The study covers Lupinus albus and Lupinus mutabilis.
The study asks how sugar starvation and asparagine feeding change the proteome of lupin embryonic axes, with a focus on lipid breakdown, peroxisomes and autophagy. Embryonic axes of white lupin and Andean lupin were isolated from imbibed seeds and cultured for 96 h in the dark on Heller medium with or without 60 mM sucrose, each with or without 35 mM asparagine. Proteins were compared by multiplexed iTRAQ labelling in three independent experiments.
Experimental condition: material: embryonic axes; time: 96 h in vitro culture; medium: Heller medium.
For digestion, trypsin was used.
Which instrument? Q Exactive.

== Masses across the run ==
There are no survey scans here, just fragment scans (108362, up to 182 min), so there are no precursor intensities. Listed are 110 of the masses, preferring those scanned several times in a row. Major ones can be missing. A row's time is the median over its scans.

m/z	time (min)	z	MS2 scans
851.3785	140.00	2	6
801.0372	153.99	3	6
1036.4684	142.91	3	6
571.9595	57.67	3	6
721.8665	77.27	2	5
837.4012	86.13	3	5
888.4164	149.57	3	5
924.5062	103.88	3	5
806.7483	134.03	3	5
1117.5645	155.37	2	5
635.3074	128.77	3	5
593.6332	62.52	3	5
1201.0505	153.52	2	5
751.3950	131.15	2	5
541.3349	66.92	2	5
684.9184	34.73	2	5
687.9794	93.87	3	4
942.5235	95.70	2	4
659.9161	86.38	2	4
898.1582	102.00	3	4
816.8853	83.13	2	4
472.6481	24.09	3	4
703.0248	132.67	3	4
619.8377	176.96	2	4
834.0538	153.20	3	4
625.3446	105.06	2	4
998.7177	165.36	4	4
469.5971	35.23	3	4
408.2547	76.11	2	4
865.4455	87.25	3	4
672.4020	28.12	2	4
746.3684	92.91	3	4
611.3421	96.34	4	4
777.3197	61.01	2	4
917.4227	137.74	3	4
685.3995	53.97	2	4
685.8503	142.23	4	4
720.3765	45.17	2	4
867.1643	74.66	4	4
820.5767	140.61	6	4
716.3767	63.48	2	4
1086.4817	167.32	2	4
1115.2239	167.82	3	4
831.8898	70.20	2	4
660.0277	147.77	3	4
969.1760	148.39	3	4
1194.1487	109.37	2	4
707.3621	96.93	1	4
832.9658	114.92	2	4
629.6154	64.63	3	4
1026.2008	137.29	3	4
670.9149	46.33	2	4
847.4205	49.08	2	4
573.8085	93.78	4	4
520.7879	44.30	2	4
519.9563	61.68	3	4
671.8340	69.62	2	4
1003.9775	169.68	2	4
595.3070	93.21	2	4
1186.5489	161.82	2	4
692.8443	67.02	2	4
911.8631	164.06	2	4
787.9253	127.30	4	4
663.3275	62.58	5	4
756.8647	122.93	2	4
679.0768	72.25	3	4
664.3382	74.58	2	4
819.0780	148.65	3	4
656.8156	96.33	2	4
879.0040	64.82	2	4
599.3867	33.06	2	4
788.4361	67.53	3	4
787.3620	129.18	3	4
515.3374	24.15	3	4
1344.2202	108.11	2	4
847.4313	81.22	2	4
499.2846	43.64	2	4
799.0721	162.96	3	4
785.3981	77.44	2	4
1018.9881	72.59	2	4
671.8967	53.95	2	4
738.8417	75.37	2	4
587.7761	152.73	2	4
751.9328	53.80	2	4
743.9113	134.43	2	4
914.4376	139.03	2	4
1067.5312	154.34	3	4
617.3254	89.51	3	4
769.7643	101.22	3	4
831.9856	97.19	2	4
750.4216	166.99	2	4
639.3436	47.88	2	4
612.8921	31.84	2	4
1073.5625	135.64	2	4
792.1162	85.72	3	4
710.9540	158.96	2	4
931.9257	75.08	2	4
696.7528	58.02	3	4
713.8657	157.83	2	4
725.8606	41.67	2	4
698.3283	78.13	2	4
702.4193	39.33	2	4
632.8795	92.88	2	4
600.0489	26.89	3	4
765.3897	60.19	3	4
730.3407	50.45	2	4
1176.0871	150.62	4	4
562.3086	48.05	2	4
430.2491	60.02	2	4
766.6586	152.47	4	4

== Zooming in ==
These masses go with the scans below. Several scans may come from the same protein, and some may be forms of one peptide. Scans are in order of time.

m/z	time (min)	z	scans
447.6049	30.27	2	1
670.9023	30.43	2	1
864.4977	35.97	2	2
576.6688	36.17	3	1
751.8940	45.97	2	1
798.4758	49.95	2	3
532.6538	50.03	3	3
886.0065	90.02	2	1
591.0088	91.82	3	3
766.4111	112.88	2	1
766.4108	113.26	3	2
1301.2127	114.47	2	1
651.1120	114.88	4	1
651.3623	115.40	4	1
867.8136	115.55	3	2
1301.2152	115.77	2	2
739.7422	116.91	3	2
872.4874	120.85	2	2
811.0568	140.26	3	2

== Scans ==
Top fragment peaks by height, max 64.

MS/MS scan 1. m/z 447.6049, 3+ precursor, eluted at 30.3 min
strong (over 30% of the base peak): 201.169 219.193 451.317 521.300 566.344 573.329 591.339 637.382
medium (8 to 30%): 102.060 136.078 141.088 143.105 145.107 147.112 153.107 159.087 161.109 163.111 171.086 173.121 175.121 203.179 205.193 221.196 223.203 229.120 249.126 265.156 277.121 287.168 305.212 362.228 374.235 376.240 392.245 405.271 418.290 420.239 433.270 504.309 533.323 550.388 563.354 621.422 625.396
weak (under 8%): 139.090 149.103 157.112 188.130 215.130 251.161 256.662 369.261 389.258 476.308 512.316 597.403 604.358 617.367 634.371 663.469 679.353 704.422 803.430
Proposed peptide: [+304.2054]-GAASIADK[+304.2054]
Confidence: 99%
Lower-ranked matches: n/a
Source protein: Putative UBX domain-containing protein 2/7 (Lalb_Chr09g0334561, A0A6A5LRL9, Lupinus albus)
Assignments: 305.212 = whole tag | 405.271 = a2+ | 433.270 = b2+ | 451.317 = y1+ | 476.308 = a3+ | 504.309 = b3+ | 566.344 = y2+ | 573.329 = b4-H2O+ | 591.339 = b4+ | 637.382 = y3+ | 704.422 = b5+

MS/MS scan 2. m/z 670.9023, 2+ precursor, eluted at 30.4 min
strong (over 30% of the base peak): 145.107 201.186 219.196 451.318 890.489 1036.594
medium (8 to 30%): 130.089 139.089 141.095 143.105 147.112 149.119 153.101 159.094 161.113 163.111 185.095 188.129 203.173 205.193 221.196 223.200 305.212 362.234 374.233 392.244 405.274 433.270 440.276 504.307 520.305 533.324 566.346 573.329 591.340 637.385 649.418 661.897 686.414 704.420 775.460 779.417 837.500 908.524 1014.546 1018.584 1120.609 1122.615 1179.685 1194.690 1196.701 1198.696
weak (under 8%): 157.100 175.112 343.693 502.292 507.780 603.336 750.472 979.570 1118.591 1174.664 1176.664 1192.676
Same neutral mass as scan 1, in a different charge state and at about the same time. The peaks in common include that scan's b2+, b3+, b4+, b5+, y1+, y2+ and y3+.
Proposed peptide: [+304.2054]-GAASIADK[+304.2054]
Confidence: 99%
Lower-ranked matches: n/a
Source protein: Putative UBX domain-containing protein 2/7 (Lalb_Chr09g0334561, A0A6A5LRL9, Lupinus albus)
Assignments: 305.212 = whole tag | 362.234 = b1+ | 405.274 = a2+ | 433.270 = b2+ | 451.318 = y1+ | 504.307 = b3+ | 566.346 = y2+ | 573.329 = b4-H2O+ | 591.340 = b4+ | 637.385 = y3+ | 661.897 = precursor-H2O++ | 686.414 = b5-H2O+ | 704.420 = b5+ | 750.472 = y4+ | 775.460 = b6+ | 837.500 = y5+ | 890.489 = b7+ | 908.524 = y6+ | 979.570 = y7+

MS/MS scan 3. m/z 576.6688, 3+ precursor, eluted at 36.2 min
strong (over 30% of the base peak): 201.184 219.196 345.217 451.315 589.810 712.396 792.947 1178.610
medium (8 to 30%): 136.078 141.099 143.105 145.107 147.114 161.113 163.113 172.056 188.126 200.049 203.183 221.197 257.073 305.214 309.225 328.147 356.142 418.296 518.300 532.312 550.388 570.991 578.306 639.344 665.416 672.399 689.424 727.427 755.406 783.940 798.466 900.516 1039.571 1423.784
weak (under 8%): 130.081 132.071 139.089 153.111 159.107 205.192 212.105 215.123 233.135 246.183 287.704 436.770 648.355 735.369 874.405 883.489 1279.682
Proposed peptide: [+304.2054]-IRDPNYDVK[+304.2054]
Confidence: 99%
Lower-ranked matches: n/a
Source protein: phosphoenolpyruvate carboxylase (Lalb_Chr01g0006821, A0A6A4R1C9, Lupinus albus)
Assignments: 136.078 = immonium Y | 212.105 = internal PN | 287.704 = b2++ | 305.214 = whole tag | 345.217 = b3++ | 418.296 = b1+ | 451.315 = y1+ | 550.388 = y2+ | 570.991 = precursor-NH3+++ | 589.810 = b7++ | 639.344 = b8++ | 665.416 = y3+ | 672.399 = b3-NH3+ | 689.424 = b3+ | 883.489 = b5-NH3+ | 900.516 = b5+ | 1039.571 = y6+ | 1178.610 = b7+

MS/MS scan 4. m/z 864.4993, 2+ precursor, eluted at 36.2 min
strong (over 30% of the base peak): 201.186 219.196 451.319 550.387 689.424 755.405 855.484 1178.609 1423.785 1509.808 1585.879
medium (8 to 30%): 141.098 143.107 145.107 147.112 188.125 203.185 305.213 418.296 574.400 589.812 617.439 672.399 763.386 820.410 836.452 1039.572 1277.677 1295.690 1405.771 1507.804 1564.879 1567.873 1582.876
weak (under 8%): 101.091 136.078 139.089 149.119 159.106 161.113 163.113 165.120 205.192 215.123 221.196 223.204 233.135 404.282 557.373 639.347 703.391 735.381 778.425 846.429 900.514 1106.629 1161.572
The same neutral mass as scan 3, at another charge and at about the same time. Recurring here: that scan's b3+, b5+, b7+, b7++, b8++, y1+, y2+ and y6+.
Proposed peptide: [+304.2054]-IRDPNYDVK[+304.2054]
Confidence: 99%
Lower-ranked matches: n/a
Source protein: phosphoenolpyruvate carboxylase (Lalb_Chr01g0006821, A0A6A4R1C9, Lupinus albus)
Assignments: 136.078 = immonium Y | 305.213 = whole tag | 418.296 = b1+ | 451.319 = y1+ | 550.387 = y2+ | 557.373 = b2-NH3+ | 574.400 = b2+ | 589.812 = b7++ | 639.347 = b8++ | 672.399 = b3-NH3+ | 689.424 = b3+ | 855.484 = precursor-H2O++ | 900.514 = b5+ | 1039.572 = y6+ | 1178.609 = b7+ | 1277.677 = b8+

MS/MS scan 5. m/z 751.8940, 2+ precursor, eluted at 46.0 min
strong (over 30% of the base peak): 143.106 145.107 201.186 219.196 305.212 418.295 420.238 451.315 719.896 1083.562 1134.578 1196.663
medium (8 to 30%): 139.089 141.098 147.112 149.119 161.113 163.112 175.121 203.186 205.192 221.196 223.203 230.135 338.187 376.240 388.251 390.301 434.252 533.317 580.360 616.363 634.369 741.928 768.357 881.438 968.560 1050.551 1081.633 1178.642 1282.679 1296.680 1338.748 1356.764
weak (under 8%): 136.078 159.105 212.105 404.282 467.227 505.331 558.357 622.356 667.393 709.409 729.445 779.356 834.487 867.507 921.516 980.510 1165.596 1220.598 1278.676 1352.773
Proposed peptide: [+304.2054]-M[+15.9949]AVIATEEYR
Confidence: 85%
Lower-ranked matches: n/a
Source protein: phosphoenolpyruvate carboxylase (Lalb_Chr01g0006821, A0A6A4R1C9, Lupinus albus)
Assignments: 136.078 = immonium Y | 175.121 = y1+ | 305.212 = whole tag | 338.187 = y2+ | 467.227 = y3+ | 558.357 = b3-CH4SO+ | 622.356 = b3+ | 719.896 = precursor-CH4SO++ | 768.357 = y6+ | 881.438 = y7+ | 980.510 = y8+
Probably mixed in: [+304.2054]-DLTISSEK[+304.2054] (2+), giving 580.360 = y2+ | 667.393 = y3+ | 834.487 = b5+ | 867.507 = y5+ | 968.560 = y6+

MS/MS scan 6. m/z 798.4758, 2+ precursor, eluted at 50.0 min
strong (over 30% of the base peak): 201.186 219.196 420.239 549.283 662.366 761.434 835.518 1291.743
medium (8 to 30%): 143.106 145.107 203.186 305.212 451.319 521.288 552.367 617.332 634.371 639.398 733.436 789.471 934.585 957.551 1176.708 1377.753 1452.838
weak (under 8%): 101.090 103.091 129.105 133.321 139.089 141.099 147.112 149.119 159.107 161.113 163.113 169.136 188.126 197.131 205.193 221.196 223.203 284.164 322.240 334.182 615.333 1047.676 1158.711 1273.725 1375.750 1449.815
Proposed peptide: [+304.2054]-DEIVPVSTK[+304.2054]
Confidence: 99%
Lower-ranked matches: n/a
Source protein: acetyl-CoA C-acyltransferase (Lalb_Chr01g0010781, A0A6A4R2X3, Lupinus albus)
Assignments: 305.212 = whole tag | 420.239 = b1+ | 451.319 = y1+ | 521.288 = a2+ | 549.283 = b2+ | 552.367 = y2+ | 634.371 = a3+ | 639.398 = y3+ | 662.366 = b3+ | 733.436 = a4+ | 761.434 = b4+ | 789.471 = precursor-H2O++ | 835.518 = y5+ | 934.585 = y6+ | 957.551 = b6+ | 1047.676 = y7+ | 1158.711 = y8-H2O+ | 1176.708 = y8+

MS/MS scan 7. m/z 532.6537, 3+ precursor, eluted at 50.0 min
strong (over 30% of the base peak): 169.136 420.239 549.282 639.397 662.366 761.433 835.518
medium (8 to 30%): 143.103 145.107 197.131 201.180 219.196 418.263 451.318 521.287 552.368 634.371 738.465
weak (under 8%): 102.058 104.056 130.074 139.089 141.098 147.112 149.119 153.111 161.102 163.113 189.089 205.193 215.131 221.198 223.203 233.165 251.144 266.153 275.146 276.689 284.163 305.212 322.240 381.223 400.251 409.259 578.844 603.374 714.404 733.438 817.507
The same neutral mass as scan 6, at another charge and at about the same time. Shared peaks include scan 6's b1+, b2+, b3+, b4+, y1+, y2+, y3+ and y5+.
Proposed peptide: [+304.2054]-DEIVPVSTK[+304.2054]
Confidence: 99%
Lower-ranked matches: n/a
Source protein: acetyl-CoA C-acyltransferase (Lalb_Chr01g0010781, A0A6A4R2X3, Lupinus albus)
Assignments: 276.689 = y2++ | 284.163 = internal PVS | 305.212 = whole tag | 409.259 = y5-H2O++ | 418.263 = y5++ | 420.239 = b1+ | 451.318 = y1+ | 521.287 = a2+ | 549.282 = b2+ | 552.368 = y2+ | 634.371 = a3+ | 639.397 = y3+ | 662.366 = b3+ | 733.438 = a4+ | 738.465 = y4+ | 761.433 = b4+ | 817.507 = y5-H2O+ | 835.518 = y5+

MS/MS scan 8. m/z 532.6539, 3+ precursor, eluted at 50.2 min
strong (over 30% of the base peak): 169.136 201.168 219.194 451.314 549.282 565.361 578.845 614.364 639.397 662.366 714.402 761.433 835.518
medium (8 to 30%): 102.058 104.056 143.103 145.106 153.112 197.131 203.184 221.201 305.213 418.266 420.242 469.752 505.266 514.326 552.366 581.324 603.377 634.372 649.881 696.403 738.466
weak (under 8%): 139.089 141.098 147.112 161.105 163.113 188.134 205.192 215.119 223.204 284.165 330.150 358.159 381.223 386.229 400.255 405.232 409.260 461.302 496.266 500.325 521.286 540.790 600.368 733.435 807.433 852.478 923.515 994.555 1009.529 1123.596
Same precursor as scan 7 and at about the same time. Shared peaks include that scan's b3+, b4+, y1+, y2+, y3+, y4+, y5+ and y5++.
Proposed peptide: [+304.2054]-DEIVPVSTK[+304.2054]
Confidence: 99%
Lower-ranked matches: n/a
Source protein: acetyl-CoA C-acyltransferase (Lalb_Chr01g0010781, A0A6A4R2X3, Lupinus albus)
Assignments: 305.213 = whole tag | 409.260 = y5-H2O++ | 418.266 = y5++ | 420.242 = b1+ | 451.314 = y1+ | 521.286 = a2+ | 549.282 = b2+ | 552.366 = y2+ | 634.372 = a3+ | 639.397 = y3+ | 662.366 = b3+ | 733.435 = a4+ | 738.466 = y4+ | 761.433 = b4+ | 835.518 = y5+

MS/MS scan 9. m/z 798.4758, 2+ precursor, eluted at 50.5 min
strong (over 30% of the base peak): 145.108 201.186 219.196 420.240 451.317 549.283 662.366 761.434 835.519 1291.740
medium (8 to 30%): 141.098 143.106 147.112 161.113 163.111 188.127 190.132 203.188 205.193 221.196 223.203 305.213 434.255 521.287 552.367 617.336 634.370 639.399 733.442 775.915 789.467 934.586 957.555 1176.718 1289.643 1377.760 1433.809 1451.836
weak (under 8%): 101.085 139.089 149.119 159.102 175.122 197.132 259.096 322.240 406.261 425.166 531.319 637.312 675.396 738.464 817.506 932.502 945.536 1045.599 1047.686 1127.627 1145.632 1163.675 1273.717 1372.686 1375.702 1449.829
The same precursor as scan 6. Recurring here: scan 6's b4+, b6+, y1+, y2+, y3+, y5+, y6+ and y8+.
Proposed peptide: [+304.2054]-DEIVPVSTK[+304.2054]
Confidence: 99%
Lower-ranked matches: n/a
Source protein: acetyl-CoA C-acyltransferase (Lalb_Chr01g0010781, A0A6A4R2X3, Lupinus albus)
Assignments: 305.213 = whole tag | 420.240 = b1+ | 451.317 = y1+ | 521.287 = a2+ | 549.283 = b2+ | 552.367 = y2+ | 634.370 = a3+ | 639.399 = y3+ | 662.366 = b3+ | 733.442 = a4+ | 738.464 = y4+ | 761.434 = b4+ | 789.467 = precursor-H2O++ | 817.506 = y5-H2O+ | 835.519 = y5+ | 934.586 = y6+ | 957.555 = b6+ | 1127.627 = b8-H2O+ | 1145.632 = b8+ | 1176.718 = y8+

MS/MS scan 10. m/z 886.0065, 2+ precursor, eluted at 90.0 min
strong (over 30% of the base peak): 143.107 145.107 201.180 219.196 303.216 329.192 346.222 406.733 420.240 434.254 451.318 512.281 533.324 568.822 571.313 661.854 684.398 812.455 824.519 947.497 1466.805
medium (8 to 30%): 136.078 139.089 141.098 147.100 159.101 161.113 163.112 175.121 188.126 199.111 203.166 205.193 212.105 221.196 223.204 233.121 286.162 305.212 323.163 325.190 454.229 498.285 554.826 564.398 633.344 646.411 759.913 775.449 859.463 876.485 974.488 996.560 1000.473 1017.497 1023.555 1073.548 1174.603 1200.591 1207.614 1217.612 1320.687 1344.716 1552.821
Proposed peptide: [+304.2054]-DLLEGDPYLK[+304.2054]
Confidence: 95%
Lower-ranked matches: n/a
Source protein: phosphoenolpyruvate carboxylase (Lalb_Chr01g0006821, A0A6A4R1C9, Lupinus albus)
Assignments: 136.078 = immonium Y | 305.212 = whole tag | 420.240 = b1+ | 451.318 = y1+ | 533.324 = b2+ | 564.398 = y2+ | 646.411 = b3+ | 775.449 = b4+ | 824.519 = y4+ | 947.497 = b6+ | 996.560 = y6+ | 1207.614 = b8+ | 1320.687 = b9+

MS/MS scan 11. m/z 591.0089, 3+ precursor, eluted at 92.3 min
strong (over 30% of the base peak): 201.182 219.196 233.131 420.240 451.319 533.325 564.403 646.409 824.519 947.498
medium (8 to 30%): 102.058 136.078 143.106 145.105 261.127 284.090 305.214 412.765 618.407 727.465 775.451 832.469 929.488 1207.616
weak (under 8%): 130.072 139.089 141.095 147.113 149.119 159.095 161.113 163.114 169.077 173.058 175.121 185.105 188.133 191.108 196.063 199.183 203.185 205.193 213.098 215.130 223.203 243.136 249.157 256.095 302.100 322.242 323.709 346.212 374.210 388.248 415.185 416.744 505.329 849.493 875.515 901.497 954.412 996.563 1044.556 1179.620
The same neutral mass as scan 10, at another charge, but 2 min later. Recurring here: that scan's b3+, b4+, b6+, b8+, y1+, y2+, y4+ and y6+.
Proposed peptide: [+304.2054]-DLLEGDPYLK[+304.2054]
Confidence: 95%
Lower-ranked matches: n/a
Source protein: phosphoenolpyruvate carboxylase (Lalb_Chr01g0006821, A0A6A4R1C9, Lupinus albus)
Assignments: 136.078 = immonium Y | 243.136 = internal LE | 284.090 = internal EGD-H2O | 302.100 = internal EGD | 305.214 = whole tag | 374.210 = internal PYL | 412.765 = y4++ | 415.185 = internal LEGD | 420.240 = b1+ | 451.319 = y1+ | 505.329 = a2+ | 533.325 = b2+ | 564.403 = y2+ | 646.409 = b3+ | 727.465 = y3+ | 775.451 = b4+ | 824.519 = y4+ | 832.469 = b5+ | 929.488 = b6-H2O+ | 947.498 = b6+ | 996.563 = y6+ | 1044.556 = b7+ | 1179.620 = a8+ | 1207.616 = b8+

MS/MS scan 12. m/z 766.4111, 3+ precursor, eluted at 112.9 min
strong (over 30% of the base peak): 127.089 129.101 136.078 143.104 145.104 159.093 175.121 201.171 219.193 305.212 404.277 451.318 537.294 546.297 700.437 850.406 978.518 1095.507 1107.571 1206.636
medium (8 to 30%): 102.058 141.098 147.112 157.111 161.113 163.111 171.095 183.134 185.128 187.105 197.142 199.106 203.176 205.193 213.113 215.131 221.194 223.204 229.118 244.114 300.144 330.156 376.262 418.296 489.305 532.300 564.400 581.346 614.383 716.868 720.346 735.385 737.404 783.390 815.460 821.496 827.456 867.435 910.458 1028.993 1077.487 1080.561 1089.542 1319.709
Proposed peptide: VSEDDK[+304.2054]LVEYDALLLDR
Confidence: 99%
Lower-ranked matches: n/a
Source protein: phosphoenolpyruvate carboxylase (Lalb_Chr01g0006821, A0A6A4R1C9, Lupinus albus)
Assignments: 136.078 = immonium Y | 175.121 = y1+ | 187.105 = b2+ | 305.212 = whole tag | 537.294 = b7-H2O++ | 546.297 = b7++ | 700.437 = y6+ | 815.460 = y7+ | 978.518 = b6+ | 1089.542 = y9-H2O+ | 1107.571 = y9+ | 1206.636 = y10+ | 1319.709 = b9+

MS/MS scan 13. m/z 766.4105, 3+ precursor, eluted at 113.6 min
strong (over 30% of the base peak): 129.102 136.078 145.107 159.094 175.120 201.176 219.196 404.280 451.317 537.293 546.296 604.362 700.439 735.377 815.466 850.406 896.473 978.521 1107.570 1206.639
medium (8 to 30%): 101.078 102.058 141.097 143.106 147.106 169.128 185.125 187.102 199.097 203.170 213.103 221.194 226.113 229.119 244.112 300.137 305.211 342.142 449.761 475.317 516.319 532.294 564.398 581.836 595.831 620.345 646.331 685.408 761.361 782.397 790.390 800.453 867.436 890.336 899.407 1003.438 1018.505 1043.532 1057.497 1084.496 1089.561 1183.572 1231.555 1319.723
Same precursor as scan 12. Recurring here: scan 12's b6+, b7++, b9+, y1+, y6+, y7+, y9+ and y10+.
Proposed peptide: VSEDDK[+304.2054]LVEYDALLLDR
Confidence: 99%
Lower-ranked matches: n/a
Source protein: phosphoenolpyruvate carboxylase (Lalb_Chr01g0006821, A0A6A4R1C9, Lupinus albus)
Assignments: 136.078 = immonium Y | 175.120 = y1+ | 305.211 = whole tag | 516.319 = y4+ | 537.293 = b7-H2O++ | 546.296 = b7++ | 595.831 = b8++ | 700.439 = y6+ | 790.390 = b11-H2O++ | 815.466 = y7+ | 978.521 = b6+ | 1089.561 = y9-H2O+ | 1107.570 = y9+ | 1206.639 = y10+ | 1319.723 = b9+

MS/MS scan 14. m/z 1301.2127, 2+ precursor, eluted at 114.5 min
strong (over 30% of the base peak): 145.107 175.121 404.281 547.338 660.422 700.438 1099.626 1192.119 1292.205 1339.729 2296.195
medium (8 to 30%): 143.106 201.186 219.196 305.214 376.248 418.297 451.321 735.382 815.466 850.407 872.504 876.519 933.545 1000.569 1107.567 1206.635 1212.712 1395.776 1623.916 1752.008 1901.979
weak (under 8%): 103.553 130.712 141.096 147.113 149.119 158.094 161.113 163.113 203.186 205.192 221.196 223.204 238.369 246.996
Compared with scan 12, the neutral mass is about 304.20 Da heavier. Shared peaks include that scan's y1+, y6+, y7+, y9+ and y10+. Moved by the same mass: scan 12's b9+ to 1623.916.
Proposed peptide: [+304.2054]-VSEDDK[+304.2054]LVEYDALLLDR
Confidence: 99%
Lower-ranked matches: n/a
Source protein: phosphoenolpyruvate carboxylase (Lalb_Chr01g0006821, A0A6A4R1C9, Lupinus albus)
Assignments: 158.094 = y1-NH3+ | 175.121 = y1+ | 305.214 = whole tag | 404.281 = b1+ | 700.438 = y6+ | 735.382 = b4+ | 815.466 = y7+ | 850.407 = b5+ | 876.519 = y12++ | 1107.567 = y9+ | 1206.635 = y10+ | 1292.205 = precursor-H2O++ | 1395.776 = b7+ | 1623.916 = b9+ | 1752.008 = y12+ | 1901.979 = b11+

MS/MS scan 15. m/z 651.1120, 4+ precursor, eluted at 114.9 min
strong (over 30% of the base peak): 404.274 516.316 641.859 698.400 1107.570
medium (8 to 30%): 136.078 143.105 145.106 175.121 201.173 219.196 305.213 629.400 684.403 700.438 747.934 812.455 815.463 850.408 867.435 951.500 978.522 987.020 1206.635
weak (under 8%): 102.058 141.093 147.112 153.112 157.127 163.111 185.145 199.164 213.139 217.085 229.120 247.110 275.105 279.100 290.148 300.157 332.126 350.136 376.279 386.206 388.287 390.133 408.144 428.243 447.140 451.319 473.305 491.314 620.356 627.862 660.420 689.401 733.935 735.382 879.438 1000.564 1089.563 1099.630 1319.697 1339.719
The same neutral mass as scan 14, at another charge and at about the same time. The peaks in common include that scan's b4+, b5+, y1+, y6+, y7+, y9+ and y10+.
Proposed peptide: [+304.2054]-VSEDDK[+304.2054]LVEYDALLLDR
Confidence: 99%
Lower-ranked matches: n/a
Source protein: phosphoenolpyruvate carboxylase (Lalb_Chr01g0006821, A0A6A4R1C9, Lupinus albus)
Assignments: 136.078 = immonium Y | 175.121 = y1+ | 229.120 = internal VE | 279.100 = internal YD | 290.148 = y2+ | 300.157 = internal DAL | 305.213 = whole tag | 350.136 = internal YDA | 386.206 = y3-NH3+ | 473.305 = b2-H2O+ | 491.314 = b2+ | 516.316 = y4+ | 620.356 = b3+ | 629.400 = y5+ | 641.859 = b6++ | 689.401 = b7-H2O++ | 698.400 = b7++ | 700.438 = y6+ | 735.382 = b4+ | 747.934 = b8++ | 812.455 = b9++ | 815.463 = y7+ | 850.408 = b5+ | 951.500 = b11++ | 978.522 = y8+ | 987.020 = b12++ | 1089.563 = y9-H2O+ | 1107.570 = y9+ | 1206.635 = y10+

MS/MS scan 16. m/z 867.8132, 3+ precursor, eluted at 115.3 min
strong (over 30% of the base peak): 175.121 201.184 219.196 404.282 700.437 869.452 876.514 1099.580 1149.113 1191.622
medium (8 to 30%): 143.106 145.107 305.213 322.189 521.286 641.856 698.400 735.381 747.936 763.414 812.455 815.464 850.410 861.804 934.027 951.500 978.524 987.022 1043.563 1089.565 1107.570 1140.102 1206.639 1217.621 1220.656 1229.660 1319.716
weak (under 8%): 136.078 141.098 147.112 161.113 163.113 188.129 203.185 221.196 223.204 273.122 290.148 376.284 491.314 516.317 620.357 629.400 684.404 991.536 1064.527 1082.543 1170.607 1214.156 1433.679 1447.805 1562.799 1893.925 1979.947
Same neutral mass as scan 15, in a different charge state and at about the same time. The peaks in common include scan 15's y2+, y4+, y5+, y6+, y7+, y8+, y9+ and y10+.
Proposed peptide: [+304.2054]-VSEDDK[+304.2054]LVEYDALLLDR
Confidence: 99%
Lower-ranked matches: n/a
Source protein: phosphoenolpyruvate carboxylase (Lalb_Chr01g0006821, A0A6A4R1C9, Lupinus albus)
Assignments: 136.078 = immonium Y | 175.121 = y1+ | 273.122 = y2-NH3+ | 290.148 = y2+ | 305.213 = whole tag | 376.284 = a1+ | 404.282 = b1+ | 491.314 = b2+ | 516.317 = y4+ | 620.357 = b3+ | 629.400 = y5+ | 641.856 = b6++ | 698.400 = b7++ | 700.437 = y6+ | 735.381 = b4+ | 747.936 = b8++ | 812.455 = b9++ | 815.464 = y7+ | 850.410 = b5+ | 861.804 = precursor-H2O+++ | 876.514 = y12++ | 934.027 = y13++ | 951.500 = b11++ | 978.524 = y8+ | 987.022 = b12++ | 991.536 = y14++ | 1043.563 = b13++ | 1089.565 = y9-H2O+ | 1099.580 = y16++ | 1107.570 = y9+ | 1206.639 = y10+ | 1214.156 = b16++ | 1319.716 = y11+

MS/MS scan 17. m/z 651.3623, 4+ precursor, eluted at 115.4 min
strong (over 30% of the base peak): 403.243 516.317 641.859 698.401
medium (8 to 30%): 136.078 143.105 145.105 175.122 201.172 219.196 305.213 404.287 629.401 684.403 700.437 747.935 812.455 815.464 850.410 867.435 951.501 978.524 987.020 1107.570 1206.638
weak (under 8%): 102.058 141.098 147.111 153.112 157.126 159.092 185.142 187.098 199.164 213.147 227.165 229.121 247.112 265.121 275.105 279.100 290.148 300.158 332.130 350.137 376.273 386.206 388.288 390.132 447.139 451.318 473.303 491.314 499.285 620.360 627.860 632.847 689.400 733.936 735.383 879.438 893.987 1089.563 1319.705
Proposed peptide: [+304.2054]-VSEDDK[+304.2054]LVEYDALLLDR at M+1
Confidence: 99%
Lower-ranked matches: n/a
Source protein: phosphoenolpyruvate carboxylase (Lalb_Chr01g0006821, A0A6A4R1C9, Lupinus albus)
Assignments: 136.078 = immonium Y | 175.122 = y1+ | 229.121 = internal VE | 279.100 = internal YD | 290.148 = y2+ | 300.158 = internal DAL | 305.213 = whole tag | 350.137 = internal YDA | 386.206 = y3-NH3+ | 404.287 = b1+ | 447.139 = internal SEDD | 473.303 = b2-H2O+ | 491.314 = b2+ | 499.285 = y4-NH3+ | 516.317 = y4+ | 620.360 = b3+ | 629.401 = y5+ | 632.847 = b6-H2O++ | 641.859 = b6++ | 689.400 = b7-H2O++ | 698.401 = b7++ | 700.437 = y6+ | 735.383 = b4+ | 747.935 = b8++ | 812.455 = b9++ | 815.464 = y7+ | 850.410 = b5+ | 893.987 = b10++ | 951.501 = b11++ | 978.524 = y8+ | 987.020 = b12++ | 1089.563 = y9-H2O+ | 1107.570 = y9+ | 1206.638 = y10+

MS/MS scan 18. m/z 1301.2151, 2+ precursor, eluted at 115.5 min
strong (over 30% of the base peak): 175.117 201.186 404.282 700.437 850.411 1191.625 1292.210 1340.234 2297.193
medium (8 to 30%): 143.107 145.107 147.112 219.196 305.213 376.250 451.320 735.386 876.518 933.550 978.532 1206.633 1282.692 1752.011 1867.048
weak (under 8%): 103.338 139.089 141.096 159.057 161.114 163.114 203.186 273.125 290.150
Same neutral mass as scan 16, in a different charge state and at about the same time. Recurring here: that scan's b4+, b5+, y1+, y2+, y6+, y8+, y10+ and y12++.
Proposed peptide: [+304.2054]-VSEDDK[+304.2054]LVEYDALLLDR
Confidence: 99%
Lower-ranked matches: n/a
Source protein: phosphoenolpyruvate carboxylase (Lalb_Chr01g0006821, A0A6A4R1C9, Lupinus albus)
Assignments: 175.117 = y1+ | 290.150 = y2+ | 305.213 = whole tag | 404.282 = b1+ | 700.437 = y6+ | 735.386 = b4+ | 850.411 = b5+ | 876.518 = y12++ | 978.532 = y8+ | 1206.633 = y10+ | 1282.692 = b6+ | 1292.210 = precursor-H2O++ | 1752.011 = y12+ | 1867.048 = y13+

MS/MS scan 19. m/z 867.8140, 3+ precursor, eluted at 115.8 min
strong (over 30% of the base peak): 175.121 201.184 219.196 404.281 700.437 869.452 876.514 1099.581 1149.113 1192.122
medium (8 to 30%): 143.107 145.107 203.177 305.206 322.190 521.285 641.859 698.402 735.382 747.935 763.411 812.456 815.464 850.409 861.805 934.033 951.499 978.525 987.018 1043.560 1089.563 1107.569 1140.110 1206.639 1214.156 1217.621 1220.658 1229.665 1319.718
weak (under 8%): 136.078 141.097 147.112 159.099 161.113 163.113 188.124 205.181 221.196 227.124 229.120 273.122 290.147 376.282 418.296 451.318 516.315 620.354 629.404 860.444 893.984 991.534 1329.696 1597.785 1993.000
Same neutral mass as scan 15, in a different charge state. Recurring here: scan 15's y2+, y4+, y5+, y6+, y7+, y8+, y9+ and y10+.
Proposed peptide: [+304.2054]-VSEDDK[+304.2054]LVEYDALLLDR
Confidence: 99%
Lower-ranked matches: n/a
Source protein: phosphoenolpyruvate carboxylase (Lalb_Chr01g0006821, A0A6A4R1C9, Lupinus albus)
Assignments: 136.078 = immonium Y | 175.121 = y1+ | 229.120 = internal VE | 273.122 = y2-NH3+ | 290.147 = y2+ | 376.282 = a1+ | 404.281 = b1+ | 516.315 = y4+ | 620.354 = b3+ | 629.404 = y5+ | 641.859 = b6++ | 698.402 = b7++ | 700.437 = y6+ | 735.382 = b4+ | 747.935 = b8++ | 812.456 = b9++ | 815.464 = y7+ | 850.409 = b5+ | 861.805 = precursor-H2O+++ | 876.514 = y12++ | 893.984 = b10++ | 934.033 = y13++ | 951.499 = b11++ | 978.525 = y8+ | 987.018 = b12++ | 991.534 = y14++ | 1043.560 = b13++ | 1089.563 = y9-H2O+ | 1099.581 = y16++ | 1107.569 = y9+ | 1206.639 = y10+ | 1214.156 = b16++ | 1319.718 = y11+

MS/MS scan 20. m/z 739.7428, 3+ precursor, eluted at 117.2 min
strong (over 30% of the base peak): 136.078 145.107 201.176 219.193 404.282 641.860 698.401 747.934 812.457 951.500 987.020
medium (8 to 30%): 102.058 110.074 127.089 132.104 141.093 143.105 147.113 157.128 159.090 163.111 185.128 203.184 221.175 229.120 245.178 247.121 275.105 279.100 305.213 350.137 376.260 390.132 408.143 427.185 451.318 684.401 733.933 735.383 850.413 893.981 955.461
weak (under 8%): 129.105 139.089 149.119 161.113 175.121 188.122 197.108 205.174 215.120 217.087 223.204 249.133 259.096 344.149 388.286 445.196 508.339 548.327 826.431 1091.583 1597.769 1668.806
Compared with scan 14, the neutral mass is about 384.20 Da lighter. The peaks in common include scan 14's b1+, b4+ and b5+.
Proposed peptide: [+304.2054]-VSEDDK[+304.2054]LVEYDALL
Confidence: 99%
Lower-ranked matches: n/a
Source protein: phosphoenolpyruvate carboxylase (Lalb_Chr01g0006821, A0A6A4R1C9, Lupinus albus)
Assignments: 132.104 = y1+ | 136.078 = immonium Y | 185.128 = internal AL | 229.120 = internal VE | 279.100 = internal YD | 305.213 = whole tag | 350.137 = internal YDA | 390.132 = internal EYD-H2O | 404.282 = b1+ | 408.143 = internal EYD | 641.860 = b6++ | 698.401 = b7++ | 735.383 = b4+ | 747.934 = b8++ | 812.457 = b9++ | 850.413 = b5+ | 893.981 = b10++ | 951.500 = b11++ | 987.020 = b12++

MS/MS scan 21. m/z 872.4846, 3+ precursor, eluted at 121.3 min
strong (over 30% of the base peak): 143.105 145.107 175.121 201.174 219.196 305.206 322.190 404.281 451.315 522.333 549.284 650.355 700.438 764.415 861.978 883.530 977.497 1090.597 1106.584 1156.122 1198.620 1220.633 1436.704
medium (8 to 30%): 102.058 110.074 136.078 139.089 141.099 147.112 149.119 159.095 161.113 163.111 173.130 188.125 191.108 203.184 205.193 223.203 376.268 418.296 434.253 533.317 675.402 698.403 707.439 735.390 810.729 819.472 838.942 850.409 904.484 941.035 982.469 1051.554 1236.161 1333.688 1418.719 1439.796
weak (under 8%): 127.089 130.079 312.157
Proposed peptide: [+304.2054]-VSEDDK[+304.2054]LIEYDALLLDR
Confidence: 90%
Lower-ranked matches: n/a
Source protein: a variant or close relative of phosphoenolpyruvate carboxylase (Lalb_Chr01g0006821, A0A6A4R1C9, Lupinus albus)
Assignments: 136.078 = immonium Y | 175.121 = y1+ | 404.281 = b1+ | 698.403 = b7++ | 700.438 = y6+ | 735.390 = b4+ | 819.472 = b9++ | 850.409 = b5+ | 883.530 = y12++ | 941.035 = y13++ | 1106.584 = y16++ | 1220.633 = y10+

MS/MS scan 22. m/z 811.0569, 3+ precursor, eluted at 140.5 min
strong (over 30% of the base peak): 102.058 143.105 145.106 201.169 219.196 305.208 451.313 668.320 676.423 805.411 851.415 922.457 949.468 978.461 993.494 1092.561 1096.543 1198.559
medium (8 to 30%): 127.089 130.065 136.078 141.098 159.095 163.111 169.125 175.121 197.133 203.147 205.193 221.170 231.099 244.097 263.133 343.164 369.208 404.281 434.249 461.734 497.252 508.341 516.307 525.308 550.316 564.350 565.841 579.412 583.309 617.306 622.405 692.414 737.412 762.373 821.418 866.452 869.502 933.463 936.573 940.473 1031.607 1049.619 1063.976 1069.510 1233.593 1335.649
Proposed peptide: [+304.2054]-FMLDEEEHFQEQLFER
Confidence: 90%
Lower-ranked matches: n/a
Source protein: Putative magnesium-protoporphyrin IX monomethyl ester (Oxidative) cyclase (Lalb_Chr10g0103941, A0A6A4PXP6, Lupinus albus)
Assignments: 175.121 = y1+ | 617.306 = y9++ | 668.320 = b8++ | 821.418 = y6+ | 922.457 = b5-H2O+ | 940.473 = b5+ | 949.468 = y7+ | 1069.510 = b6+ | 1096.543 = y8+ | 1198.559 = b7+ | 1233.593 = y9+

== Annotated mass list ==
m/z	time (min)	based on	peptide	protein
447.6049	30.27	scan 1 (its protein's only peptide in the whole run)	[+304.2054]-GAASIADK[+304.2054]	Putative UBX domain-containing protein 2/7 (A0A6A5LRL9) (rests on one peptide)
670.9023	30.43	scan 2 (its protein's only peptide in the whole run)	[+304.2054]-GAASIADK[+304.2054]	Putative UBX domain-containing protein 2/7 (A0A6A5LRL9) (rests on one peptide)
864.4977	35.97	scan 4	[+304.2054]-IRDPNYDVK[+304.2054]	phosphoenolpyruvate carboxylase (A0A6A4R1C9)
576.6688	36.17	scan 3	[+304.2054]-IRDPNYDVK[+304.2054]	phosphoenolpyruvate carboxylase (A0A6A4R1C9)
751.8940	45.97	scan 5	[+304.2054]-M[+15.9949]AVIATEEYR	phosphoenolpyruvate carboxylase (A0A6A4R1C9)
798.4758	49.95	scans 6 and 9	[+304.2054]-DEIVPVSTK[+304.2054]	acetyl-CoA C-acyltransferase (A0A6A4R2X3)
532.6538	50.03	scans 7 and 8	[+304.2054]-DEIVPVSTK[+304.2054]	acetyl-CoA C-acyltransferase (A0A6A4R2X3)
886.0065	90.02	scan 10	[+304.2054]-DLLEGDPYLK[+304.2054]	phosphoenolpyruvate carboxylase (A0A6A4R1C9)
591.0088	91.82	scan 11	[+304.2054]-DLLEGDPYLK[+304.2054]	phosphoenolpyruvate carboxylase (A0A6A4R1C9)
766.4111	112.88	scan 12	VSEDDK[+304.2054]LVEYDALLLDR	phosphoenolpyruvate carboxylase (A0A6A4R1C9)
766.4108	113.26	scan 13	VSEDDK[+304.2054]LVEYDALLLDR	phosphoenolpyruvate carboxylase (A0A6A4R1C9)
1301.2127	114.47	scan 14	[+304.2054]-VSEDDK[+304.2054]LVEYDALLLDR	phosphoenolpyruvate carboxylase (A0A6A4R1C9)
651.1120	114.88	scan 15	[+304.2054]-VSEDDK[+304.2054]LVEYDALLLDR	phosphoenolpyruvate carboxylase (A0A6A4R1C9)
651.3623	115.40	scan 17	[+304.2054]-VSEDDK[+304.2054]LVEYDALLLDR at M+1	phosphoenolpyruvate carboxylase (A0A6A4R1C9)
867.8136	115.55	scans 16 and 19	[+304.2054]-VSEDDK[+304.2054]LVEYDALLLDR	phosphoenolpyruvate carboxylase (A0A6A4R1C9)
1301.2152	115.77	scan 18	[+304.2054]-VSEDDK[+304.2054]LVEYDALLLDR	phosphoenolpyruvate carboxylase (A0A6A4R1C9)
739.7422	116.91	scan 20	[+304.2054]-VSEDDK[+304.2054]LVEYDALL	phosphoenolpyruvate carboxylase (A0A6A4R1C9)
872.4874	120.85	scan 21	[+304.2054]-VSEDDK[+304.2054]LIEYDALLLDR	a variant or close relative of phosphoenolpyruvate carboxylase (A0A6A4R1C9)
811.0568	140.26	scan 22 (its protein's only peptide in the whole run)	[+304.2054]-FMLDEEEHFQEQLFER	Putative magnesium-protoporphyrin IX monomethyl ester (Oxidative) cyclase (A0A6A4PXP6) (rests on one peptide)

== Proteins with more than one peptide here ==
- Scans 3, 4, 5, 10, 11, 12, 13, 14, 15, 16, 17, 18, 19, 20 and 21: 6 peptides of phosphoenolpyruvate carboxylase (Lalb_Chr01g0006821, A0A6A4R1C9, Lupinus albus) or of its close relatives.